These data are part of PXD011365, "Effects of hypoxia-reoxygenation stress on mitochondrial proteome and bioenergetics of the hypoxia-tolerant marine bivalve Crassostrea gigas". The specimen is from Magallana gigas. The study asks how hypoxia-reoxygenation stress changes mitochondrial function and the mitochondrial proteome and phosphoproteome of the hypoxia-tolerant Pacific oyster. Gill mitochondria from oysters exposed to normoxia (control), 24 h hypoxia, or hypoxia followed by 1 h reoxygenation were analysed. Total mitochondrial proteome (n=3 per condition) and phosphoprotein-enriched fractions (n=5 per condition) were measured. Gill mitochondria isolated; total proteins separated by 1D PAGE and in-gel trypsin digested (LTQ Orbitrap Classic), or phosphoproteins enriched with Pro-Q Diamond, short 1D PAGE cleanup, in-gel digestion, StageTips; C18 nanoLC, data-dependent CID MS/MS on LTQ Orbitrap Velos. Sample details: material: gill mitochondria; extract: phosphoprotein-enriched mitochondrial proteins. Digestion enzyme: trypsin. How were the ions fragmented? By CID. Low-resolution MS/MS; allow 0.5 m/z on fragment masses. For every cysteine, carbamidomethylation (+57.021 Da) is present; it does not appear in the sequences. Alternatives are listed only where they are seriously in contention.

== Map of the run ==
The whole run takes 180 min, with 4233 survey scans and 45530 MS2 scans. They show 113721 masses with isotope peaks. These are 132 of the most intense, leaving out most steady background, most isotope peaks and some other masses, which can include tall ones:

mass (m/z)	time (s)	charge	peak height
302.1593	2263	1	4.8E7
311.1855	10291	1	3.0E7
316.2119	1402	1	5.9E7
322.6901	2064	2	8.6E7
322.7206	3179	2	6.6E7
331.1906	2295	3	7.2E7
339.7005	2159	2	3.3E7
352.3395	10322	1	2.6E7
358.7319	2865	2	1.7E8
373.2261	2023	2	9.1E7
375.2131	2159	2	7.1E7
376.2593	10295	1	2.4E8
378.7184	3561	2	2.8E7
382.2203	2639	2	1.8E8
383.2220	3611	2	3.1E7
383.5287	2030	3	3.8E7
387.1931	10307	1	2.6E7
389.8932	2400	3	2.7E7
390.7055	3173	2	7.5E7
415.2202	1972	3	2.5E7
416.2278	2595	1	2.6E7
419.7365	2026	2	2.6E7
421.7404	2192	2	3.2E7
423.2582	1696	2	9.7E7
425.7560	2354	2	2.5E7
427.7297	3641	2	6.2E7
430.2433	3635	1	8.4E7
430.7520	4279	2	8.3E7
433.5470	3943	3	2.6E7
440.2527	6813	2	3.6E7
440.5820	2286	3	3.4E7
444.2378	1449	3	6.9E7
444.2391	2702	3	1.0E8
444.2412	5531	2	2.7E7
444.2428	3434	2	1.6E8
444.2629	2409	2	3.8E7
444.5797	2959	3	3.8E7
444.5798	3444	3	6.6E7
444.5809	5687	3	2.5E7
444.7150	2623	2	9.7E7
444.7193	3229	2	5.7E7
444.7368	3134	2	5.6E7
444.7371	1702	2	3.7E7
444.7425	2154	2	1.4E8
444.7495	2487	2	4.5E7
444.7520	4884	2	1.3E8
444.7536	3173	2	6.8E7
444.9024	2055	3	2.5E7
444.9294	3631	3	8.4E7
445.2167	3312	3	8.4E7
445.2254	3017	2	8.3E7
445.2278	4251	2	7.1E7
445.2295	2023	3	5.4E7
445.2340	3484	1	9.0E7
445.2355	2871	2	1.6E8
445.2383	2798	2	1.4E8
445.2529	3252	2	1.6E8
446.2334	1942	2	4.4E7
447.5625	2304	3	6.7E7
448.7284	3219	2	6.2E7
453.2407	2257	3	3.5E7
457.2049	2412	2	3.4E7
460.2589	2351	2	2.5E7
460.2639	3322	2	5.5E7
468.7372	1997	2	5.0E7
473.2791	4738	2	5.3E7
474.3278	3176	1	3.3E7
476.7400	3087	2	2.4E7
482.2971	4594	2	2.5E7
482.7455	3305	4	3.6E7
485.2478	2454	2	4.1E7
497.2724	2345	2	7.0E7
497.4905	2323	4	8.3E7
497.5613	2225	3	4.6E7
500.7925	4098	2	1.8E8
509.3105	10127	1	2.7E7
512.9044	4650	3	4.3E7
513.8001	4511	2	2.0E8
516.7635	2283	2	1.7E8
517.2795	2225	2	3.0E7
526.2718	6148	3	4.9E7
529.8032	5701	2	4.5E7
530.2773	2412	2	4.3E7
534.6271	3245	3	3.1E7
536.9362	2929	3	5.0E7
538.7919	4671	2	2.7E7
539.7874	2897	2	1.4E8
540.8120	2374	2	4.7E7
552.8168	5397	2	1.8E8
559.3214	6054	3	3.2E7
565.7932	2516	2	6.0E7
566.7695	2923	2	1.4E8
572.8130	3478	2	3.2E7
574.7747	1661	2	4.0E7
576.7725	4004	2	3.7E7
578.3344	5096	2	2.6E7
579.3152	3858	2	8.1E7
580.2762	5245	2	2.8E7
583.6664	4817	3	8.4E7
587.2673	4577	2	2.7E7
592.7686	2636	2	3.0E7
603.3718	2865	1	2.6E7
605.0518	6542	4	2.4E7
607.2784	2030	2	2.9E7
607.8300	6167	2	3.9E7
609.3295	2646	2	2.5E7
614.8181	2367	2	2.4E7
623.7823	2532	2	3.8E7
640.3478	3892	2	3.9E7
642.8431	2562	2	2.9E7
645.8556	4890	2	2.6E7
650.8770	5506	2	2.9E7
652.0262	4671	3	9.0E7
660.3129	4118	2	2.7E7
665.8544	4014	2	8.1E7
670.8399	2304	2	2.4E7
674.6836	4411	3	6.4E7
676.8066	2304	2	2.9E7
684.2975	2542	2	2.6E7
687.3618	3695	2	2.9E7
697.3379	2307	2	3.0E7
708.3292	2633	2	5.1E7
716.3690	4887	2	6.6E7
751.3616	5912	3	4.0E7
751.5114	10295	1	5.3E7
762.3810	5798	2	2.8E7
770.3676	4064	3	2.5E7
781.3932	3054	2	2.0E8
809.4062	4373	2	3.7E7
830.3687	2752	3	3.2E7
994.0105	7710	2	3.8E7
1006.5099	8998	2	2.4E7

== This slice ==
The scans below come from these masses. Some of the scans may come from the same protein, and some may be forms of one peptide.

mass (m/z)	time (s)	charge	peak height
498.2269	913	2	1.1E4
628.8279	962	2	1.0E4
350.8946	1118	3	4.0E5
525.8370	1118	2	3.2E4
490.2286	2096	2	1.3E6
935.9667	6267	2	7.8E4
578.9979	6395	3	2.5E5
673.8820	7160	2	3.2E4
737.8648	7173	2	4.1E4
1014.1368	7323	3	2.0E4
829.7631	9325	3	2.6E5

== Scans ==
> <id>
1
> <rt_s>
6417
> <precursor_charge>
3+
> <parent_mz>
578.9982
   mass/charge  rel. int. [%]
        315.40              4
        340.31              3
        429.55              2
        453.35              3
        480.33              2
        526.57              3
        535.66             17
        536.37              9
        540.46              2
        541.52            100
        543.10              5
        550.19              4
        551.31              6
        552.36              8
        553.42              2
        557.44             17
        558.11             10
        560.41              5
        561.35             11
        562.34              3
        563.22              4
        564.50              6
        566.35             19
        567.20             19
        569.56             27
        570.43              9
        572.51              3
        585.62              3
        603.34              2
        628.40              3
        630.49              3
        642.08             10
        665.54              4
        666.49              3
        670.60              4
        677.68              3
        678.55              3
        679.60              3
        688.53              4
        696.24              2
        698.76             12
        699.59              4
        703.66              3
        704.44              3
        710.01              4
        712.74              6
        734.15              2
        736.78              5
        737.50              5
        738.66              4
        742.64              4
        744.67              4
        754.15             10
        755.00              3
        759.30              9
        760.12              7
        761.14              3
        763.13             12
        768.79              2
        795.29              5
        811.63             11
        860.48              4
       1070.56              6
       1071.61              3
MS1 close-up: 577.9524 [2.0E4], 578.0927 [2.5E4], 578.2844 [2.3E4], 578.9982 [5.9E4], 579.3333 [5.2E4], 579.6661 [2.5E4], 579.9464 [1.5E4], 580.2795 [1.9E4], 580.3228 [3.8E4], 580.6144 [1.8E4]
Interpretation: IPEIIVPITAHAAFDK
How sure: very strong, 99%
From: sphinganine-1-phosphate aldolase (A0A8W8JTJ1, Magallana gigas)
Identified fragments: y_15^3 = 541.52, b_5 = 566.35, y_10^2 or y_15-H2O^3 = 535.66, y_13^2 = 698.76, y_14^2 = 763.13, y_15^2 = 811.63, y_14-H2O^2 = 754.15, y_12^2 = 642.08, y_7 = 759.30, y_5 = 551.31, y_10 = 1070.56, b_14^2 = 737.50, b_6 = 665.54, y_8 = 860.48, b_4 = 453.35, b_12^2 = 628.40, b_3 = 340.31, y_10+i = 1071.61, y_4 = 480.33

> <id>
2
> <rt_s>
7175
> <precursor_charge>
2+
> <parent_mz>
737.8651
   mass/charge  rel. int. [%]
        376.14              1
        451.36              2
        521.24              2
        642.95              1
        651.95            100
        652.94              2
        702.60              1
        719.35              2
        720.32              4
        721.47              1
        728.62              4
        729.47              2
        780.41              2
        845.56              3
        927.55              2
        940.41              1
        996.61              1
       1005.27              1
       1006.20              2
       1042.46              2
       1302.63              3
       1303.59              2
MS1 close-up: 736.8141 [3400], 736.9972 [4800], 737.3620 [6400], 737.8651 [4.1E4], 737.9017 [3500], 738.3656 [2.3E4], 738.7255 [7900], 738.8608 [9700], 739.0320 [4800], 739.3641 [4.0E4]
Interpretation: TAPYDFESLYIR
How sure: strong, 90%
From: Uncharacterized protein (A0A8W8MYR2, Magallana gigas)
Identified fragments: y_10^2 = 651.95, y_10 = 1302.63, y_7 = 927.55, y_3 = 451.36, y_10+i = 1303.59

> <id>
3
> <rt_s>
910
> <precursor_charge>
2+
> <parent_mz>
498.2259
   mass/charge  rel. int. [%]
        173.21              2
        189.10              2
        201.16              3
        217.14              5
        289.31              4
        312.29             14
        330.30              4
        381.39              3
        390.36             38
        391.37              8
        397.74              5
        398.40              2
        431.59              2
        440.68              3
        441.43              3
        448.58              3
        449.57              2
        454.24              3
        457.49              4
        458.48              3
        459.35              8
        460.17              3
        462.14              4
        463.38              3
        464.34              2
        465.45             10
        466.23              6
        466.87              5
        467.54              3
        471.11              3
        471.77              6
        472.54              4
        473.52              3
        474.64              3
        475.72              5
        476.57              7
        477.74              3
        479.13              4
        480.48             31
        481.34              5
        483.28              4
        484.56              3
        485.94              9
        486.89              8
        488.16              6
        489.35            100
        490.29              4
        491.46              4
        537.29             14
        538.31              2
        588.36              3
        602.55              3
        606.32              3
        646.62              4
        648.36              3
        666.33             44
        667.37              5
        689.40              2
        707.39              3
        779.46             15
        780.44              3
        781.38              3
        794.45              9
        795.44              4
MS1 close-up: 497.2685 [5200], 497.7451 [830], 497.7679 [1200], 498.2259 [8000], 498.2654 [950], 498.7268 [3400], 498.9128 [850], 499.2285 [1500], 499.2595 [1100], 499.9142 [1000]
Interpretation: DTIEM[Oxidation]TNR
How sure: very strong, 99%
From: 4-hydroxy-2-oxoglutarate aldolase, mitochondrial (A0A8W8J396, Magallana gigas)
Identified fragments: prec-H2O^2 = 489.35, y_5 = 666.33, y_3 or y_6^2 = 390.36, y_6 = 779.46, y_4 = 537.29, b_3-H2O = 312.29, b_4 = 459.35, y_5+i = 667.37, b_2 = 217.14, b_3 = 330.30, y_2 = 289.31, y_5-H2O = 648.36, y_6+i = 780.44, b_5 = 606.32, b_4+i = 460.17, b_6 = 707.39, b_5-H2O = 588.36, a_2 = 189.10, y_4+i = 538.31, b_6-H2O = 689.40

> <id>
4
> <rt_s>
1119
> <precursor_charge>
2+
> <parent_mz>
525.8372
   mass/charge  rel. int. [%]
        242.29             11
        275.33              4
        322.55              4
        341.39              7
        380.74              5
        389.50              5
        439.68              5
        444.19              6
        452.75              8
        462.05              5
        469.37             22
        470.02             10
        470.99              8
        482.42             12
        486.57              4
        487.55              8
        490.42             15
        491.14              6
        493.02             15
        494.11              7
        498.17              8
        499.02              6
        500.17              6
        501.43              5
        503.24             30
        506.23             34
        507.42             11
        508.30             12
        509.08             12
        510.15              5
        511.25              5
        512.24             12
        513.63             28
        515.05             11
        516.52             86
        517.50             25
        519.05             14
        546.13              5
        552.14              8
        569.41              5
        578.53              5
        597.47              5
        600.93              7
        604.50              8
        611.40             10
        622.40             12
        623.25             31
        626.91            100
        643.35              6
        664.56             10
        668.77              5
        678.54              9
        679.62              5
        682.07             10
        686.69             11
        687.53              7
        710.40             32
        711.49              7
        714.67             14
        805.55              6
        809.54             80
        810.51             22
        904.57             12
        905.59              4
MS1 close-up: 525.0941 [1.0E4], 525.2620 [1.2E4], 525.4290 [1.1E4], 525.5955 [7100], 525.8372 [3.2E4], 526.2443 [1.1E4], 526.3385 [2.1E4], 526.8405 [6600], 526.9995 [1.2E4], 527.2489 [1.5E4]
Interpretation: IKVVEHVVK
How sure: very strong, 99%
From: 4-hydroxy-2-oxoglutarate aldolase, mitochondrial (A0A8W8J396, Magallana gigas)
Identified fragments: prec-H2O^2 = 516.52, y_7 = 809.54, y_6 = 710.40, y_7+i = 810.51, y_8^2 = 469.37, b_8 = 904.57, y_4 = 482.42, b_2 = 242.29, y_5 = 611.40, b_3 = 341.39, y_6+i = 711.49, b_7 = 805.55, b_5 = 569.41, b_8+i = 905.59

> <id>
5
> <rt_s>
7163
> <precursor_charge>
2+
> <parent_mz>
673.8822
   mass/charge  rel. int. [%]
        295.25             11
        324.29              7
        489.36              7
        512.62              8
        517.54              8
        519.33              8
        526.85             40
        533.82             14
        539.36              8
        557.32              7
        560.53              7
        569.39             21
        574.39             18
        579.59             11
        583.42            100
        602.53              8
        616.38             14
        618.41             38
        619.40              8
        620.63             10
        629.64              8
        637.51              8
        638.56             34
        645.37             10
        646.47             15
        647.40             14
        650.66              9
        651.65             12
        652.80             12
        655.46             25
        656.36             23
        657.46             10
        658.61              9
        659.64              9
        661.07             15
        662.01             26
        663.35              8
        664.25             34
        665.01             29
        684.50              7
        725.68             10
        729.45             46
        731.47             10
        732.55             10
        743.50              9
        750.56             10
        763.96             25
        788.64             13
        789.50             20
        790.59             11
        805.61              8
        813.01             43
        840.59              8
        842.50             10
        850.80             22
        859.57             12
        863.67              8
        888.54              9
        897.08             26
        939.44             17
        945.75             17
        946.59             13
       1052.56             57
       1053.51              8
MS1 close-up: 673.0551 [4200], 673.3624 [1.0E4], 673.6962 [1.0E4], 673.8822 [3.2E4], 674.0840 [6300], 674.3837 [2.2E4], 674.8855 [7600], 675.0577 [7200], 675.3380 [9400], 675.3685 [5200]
Interpretation: VADDSKIPILLY
How sure: very strong, 99%
From: 4-hydroxy-2-oxoglutarate aldolase, mitochondrial (A0A8W8J396, Magallana gigas)
Identified fragments: b_11^2 = 583.42, b_10 = 1052.56, b_7 = 729.45, b_10^2 = 526.85, y_5 = 618.41, b_9 = 939.44, b_6 = 616.38, y_7 = 859.57, y_2 = 295.25, y_6 = 731.47, y_5+i = 619.40, b_10+i = 1053.51

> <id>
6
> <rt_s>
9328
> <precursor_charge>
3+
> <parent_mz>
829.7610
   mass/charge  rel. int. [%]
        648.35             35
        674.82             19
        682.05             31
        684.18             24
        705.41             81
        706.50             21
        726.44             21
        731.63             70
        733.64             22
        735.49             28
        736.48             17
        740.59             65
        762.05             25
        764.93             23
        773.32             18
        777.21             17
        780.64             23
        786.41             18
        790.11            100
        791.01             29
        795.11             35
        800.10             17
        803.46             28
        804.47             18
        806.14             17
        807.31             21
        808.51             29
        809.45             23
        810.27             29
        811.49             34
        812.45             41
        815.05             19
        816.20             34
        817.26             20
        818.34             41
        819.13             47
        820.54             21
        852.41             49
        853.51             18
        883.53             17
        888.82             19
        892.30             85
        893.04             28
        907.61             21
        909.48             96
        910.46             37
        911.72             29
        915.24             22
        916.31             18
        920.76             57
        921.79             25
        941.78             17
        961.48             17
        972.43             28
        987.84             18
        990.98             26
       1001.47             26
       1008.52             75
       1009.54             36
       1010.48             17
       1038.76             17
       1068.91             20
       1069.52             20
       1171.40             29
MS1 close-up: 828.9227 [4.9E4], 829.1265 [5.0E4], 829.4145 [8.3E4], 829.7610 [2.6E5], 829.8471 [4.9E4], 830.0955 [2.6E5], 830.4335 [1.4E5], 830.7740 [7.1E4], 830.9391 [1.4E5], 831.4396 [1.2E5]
Interpretation: IPGIHVYGDPLMSVVGFGPAEGFK
How sure: strong, 90%
From: sphinganine-1-phosphate aldolase (A0A8W8JTJ1, Magallana gigas)
Identified fragments: b_15^2 = 790.11, y_9 = 909.48, b_17^2 = 892.30, y_7 = 705.41, y_10 = 1008.52, b_14^2 = 740.59, b_18^2 = 920.76, y_8 = 852.41, b_16^2 = 818.34, y_9+i = 910.46, y_10+i = 1009.54, y_6 = 648.35, y_7+i = 706.50, y_8+i = 853.51

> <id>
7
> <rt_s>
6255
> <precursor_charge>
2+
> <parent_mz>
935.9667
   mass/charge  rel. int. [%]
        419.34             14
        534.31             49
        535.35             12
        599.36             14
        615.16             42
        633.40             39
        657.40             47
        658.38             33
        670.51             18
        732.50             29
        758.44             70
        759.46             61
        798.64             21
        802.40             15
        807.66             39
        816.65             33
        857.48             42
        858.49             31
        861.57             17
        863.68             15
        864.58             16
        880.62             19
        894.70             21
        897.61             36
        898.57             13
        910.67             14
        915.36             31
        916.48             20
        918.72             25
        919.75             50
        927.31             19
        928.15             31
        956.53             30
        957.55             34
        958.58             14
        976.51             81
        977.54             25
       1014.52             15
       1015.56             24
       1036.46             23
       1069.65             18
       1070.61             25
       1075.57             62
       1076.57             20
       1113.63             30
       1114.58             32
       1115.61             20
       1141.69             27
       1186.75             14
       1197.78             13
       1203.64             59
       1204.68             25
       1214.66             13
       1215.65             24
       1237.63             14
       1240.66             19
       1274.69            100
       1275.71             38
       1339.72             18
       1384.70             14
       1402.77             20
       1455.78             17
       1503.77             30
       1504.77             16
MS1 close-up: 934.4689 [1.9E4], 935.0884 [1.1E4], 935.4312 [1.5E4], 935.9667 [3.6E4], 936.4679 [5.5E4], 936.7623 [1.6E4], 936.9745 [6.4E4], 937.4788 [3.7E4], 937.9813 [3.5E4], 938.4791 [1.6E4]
Interpretation: unidentified

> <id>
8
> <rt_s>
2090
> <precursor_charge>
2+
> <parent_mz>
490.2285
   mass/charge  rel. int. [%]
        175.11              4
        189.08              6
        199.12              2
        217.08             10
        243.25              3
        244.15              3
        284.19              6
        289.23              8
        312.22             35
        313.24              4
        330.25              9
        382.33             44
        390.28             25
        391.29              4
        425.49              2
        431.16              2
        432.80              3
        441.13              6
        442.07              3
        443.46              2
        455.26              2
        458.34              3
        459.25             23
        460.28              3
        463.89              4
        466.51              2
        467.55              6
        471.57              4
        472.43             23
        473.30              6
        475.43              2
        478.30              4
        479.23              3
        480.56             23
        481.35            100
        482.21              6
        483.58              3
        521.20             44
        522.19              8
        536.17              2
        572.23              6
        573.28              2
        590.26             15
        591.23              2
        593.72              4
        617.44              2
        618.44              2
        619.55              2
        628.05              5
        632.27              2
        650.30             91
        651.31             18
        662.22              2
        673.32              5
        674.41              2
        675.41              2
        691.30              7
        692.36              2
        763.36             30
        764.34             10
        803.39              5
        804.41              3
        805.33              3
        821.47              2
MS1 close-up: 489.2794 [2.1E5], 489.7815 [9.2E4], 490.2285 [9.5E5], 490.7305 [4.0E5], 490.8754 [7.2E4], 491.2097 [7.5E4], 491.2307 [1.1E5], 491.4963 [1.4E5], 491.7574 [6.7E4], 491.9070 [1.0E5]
Against scan 3, this peptide measures about 15.99 Da lighter. Recurring here: scan 3's b_2, b_3, b_4 and y_2. Shifted by that mass: that scan's b_5 to 590.26, b_6 to 691.30, y_4 to 521.20, y_5 to 650.30, y_6 to 763.36.
Interpretation: DTIEMTNR
How sure: very strong, 99%
From: 4-hydroxy-2-oxoglutarate aldolase, mitochondrial (A0A8W8J396, Magallana gigas)
Identified fragments: prec-H2O^2 = 481.35, y_5 = 650.30, y_6^2 = 382.33, y_4 = 521.20, b_3-H2O = 312.22, y_6 = 763.36, y_3 = 390.28, b_4 = 459.25, y_5+i = 651.31, b_5 = 590.26, b_2 = 217.08, y_6+i = 764.34, b_3 = 330.25, y_4+i = 522.19, y_2 = 289.23, b_6 = 691.30, b_4-H2O = 441.13, b_5-H2O = 572.23, a_2 = 189.08, b_6-H2O = 673.32, y_3+i = 391.29, y_1 = 175.11, b_4+i = 460.28, y_5-H2O = 632.27, b_5+i = 591.23, b_2-H2O = 199.12, b_6-H2O+i = 674.41, b_6+i = 692.36

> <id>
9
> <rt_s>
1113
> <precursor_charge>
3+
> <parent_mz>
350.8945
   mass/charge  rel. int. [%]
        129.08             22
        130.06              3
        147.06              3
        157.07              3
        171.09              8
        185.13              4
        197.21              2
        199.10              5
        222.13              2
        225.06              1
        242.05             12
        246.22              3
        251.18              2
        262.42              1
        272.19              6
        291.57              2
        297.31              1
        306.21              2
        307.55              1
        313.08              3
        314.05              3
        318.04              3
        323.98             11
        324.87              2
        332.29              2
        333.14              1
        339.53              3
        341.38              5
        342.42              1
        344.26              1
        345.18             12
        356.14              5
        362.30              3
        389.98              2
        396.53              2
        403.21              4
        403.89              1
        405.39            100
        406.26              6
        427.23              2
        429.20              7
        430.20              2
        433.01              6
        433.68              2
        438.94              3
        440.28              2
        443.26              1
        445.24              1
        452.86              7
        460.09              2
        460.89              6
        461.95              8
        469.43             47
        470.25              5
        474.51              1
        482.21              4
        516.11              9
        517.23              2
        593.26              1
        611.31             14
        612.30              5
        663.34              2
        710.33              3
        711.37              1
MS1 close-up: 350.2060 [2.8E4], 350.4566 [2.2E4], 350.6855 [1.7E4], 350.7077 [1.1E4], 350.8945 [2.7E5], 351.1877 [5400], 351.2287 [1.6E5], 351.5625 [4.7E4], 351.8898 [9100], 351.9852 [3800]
Same neutral mass as scan 4, in a different charge state and at about the same time. The peaks in common include that scan's b_2, y_4, y_5, y_6 and y_8^2.
Interpretation: IKVVEHVVK
How sure: very strong, 99%
From: 4-hydroxy-2-oxoglutarate aldolase, mitochondrial (A0A8W8J396, Magallana gigas)
Identified fragments: y_7^2 = 405.39, y_8^2 = 469.43, y_1-H2O = 129.08, y_5 = 611.31, b_2 = 242.05, y_3 = 345.18, b_3^2 = 171.09, b_8^2 = 452.86, y_5+i = 612.30, y_4 = 482.21, b_7^2 = 403.21, y_1 = 147.06, y_6 = 710.33, y_2 = 246.22, y_5^2 = 306.21, y_6+i = 711.37

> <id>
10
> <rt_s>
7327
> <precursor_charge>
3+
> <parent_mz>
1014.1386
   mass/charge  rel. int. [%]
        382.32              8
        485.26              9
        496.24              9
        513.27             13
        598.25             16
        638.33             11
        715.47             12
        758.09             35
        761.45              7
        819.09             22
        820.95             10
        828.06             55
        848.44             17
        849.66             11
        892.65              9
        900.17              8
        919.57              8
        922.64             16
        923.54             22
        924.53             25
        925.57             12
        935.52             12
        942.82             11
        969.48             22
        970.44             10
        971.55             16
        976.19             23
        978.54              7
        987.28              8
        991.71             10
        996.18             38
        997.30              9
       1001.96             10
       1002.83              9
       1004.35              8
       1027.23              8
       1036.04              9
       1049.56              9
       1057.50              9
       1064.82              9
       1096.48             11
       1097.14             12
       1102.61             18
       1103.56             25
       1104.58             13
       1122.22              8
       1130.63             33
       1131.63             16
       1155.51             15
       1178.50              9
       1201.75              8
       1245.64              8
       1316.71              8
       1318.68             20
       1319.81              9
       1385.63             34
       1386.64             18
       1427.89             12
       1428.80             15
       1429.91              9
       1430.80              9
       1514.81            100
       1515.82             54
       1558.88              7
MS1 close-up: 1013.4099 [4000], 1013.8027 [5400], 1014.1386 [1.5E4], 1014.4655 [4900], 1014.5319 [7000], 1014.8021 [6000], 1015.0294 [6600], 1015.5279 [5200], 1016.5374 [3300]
Interpretation: not identified

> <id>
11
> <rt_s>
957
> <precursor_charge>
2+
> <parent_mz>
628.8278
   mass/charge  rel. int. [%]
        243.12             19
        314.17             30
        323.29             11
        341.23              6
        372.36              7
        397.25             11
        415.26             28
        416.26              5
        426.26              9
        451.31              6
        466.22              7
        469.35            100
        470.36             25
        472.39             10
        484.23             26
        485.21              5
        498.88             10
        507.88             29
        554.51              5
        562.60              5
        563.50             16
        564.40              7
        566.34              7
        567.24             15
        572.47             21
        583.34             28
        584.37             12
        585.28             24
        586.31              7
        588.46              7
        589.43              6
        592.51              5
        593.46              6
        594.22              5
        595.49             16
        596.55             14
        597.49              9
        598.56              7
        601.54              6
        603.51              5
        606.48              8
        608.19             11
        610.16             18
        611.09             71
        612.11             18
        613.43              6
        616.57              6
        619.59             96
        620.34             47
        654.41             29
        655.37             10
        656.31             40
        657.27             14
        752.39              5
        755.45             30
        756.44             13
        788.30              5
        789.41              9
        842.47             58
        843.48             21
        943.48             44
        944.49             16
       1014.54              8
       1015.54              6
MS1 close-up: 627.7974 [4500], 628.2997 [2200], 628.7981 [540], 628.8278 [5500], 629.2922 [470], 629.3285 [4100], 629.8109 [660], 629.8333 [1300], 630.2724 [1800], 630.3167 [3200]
Interpretation: [Acetyl]-AEATSTANPPKK
How sure: very strong, 99%
From: Large ribosomal subunit protein eL33 (A0A8W8IZU0, Magallana gigas)
Identified fragments: y_4 = 469.35, prec-H2O^2 = 619.59, y_8 = 842.47, y_9 = 943.48, b_7-H2O = 656.31, y_7 = 755.45, b_3 = 314.17, y_6 = 654.41, y_10^2 = 507.88, y_5 = 583.34, b_4 = 415.26, b_5-H2O = 484.23, y_4+i = 470.36, b_6-H2O = 585.28, y_8+i = 843.48, y_11^2 = 572.47, b_2 = 243.12, y_9+i = 944.49, b_7-H2O+i = 657.27, y_7+i = 756.44, y_5+i = 584.37, b_4-H2O = 397.25, y_6+i = 655.37, y_9^2 = 472.39, y_10 = 1014.54, y_3 = 372.36, b_6-H2O+i = 586.31, y_5-NH3 = 566.34, y_4-H2O = 451.31, y_10+i = 1015.54, b_4+i = 416.26, b_8 = 788.30

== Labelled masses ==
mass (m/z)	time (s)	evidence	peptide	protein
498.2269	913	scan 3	DTIEM[Oxidation]TNR	4-hydroxy-2-oxoglutarate aldolase, mitochondrial (A0A8W8J396)
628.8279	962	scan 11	[Acetyl]-AEATSTANPPKK	Large ribosomal subunit protein eL33 (A0A8W8IZU0)
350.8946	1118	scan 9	IKVVEHVVK	4-hydroxy-2-oxoglutarate aldolase, mitochondrial (A0A8W8J396)
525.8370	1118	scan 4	IKVVEHVVK	4-hydroxy-2-oxoglutarate aldolase, mitochondrial (A0A8W8J396)
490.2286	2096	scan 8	DTIEMTNR	4-hydroxy-2-oxoglutarate aldolase, mitochondrial (A0A8W8J396)
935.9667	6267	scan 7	unlabelled	-
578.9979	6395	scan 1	IPEIIVPITAHAAFDK	sphinganine-1-phosphate aldolase (A0A8W8JTJ1)
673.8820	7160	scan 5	VADDSKIPILLY	4-hydroxy-2-oxoglutarate aldolase, mitochondrial (A0A8W8J396)
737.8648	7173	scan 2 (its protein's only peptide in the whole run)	TAPYDFESLYIR	Uncharacterized protein (A0A8W8MYR2) (rests on one peptide)
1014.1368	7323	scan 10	unlabelled	-
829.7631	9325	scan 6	IPGIHVYGDPLMSVVGFGPAEGFK	sphinganine-1-phosphate aldolase (A0A8W8JTJ1)

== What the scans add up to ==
- Scans 1 and 6: 2 peptides of sphinganine-1-phosphate aldolase (A0A8W8JTJ1, Magallana gigas). These scans cover residues 225-240 and 430-453 of its 561 residues.
- Scans 3, 4, 5, 8 and 9: 3 peptides of 4-hydroxy-2-oxoglutarate aldolase, mitochondrial (A0A8W8J396, Magallana gigas). These scans cover residues 101-109, 128-135 and 168-179 of its 339 residues.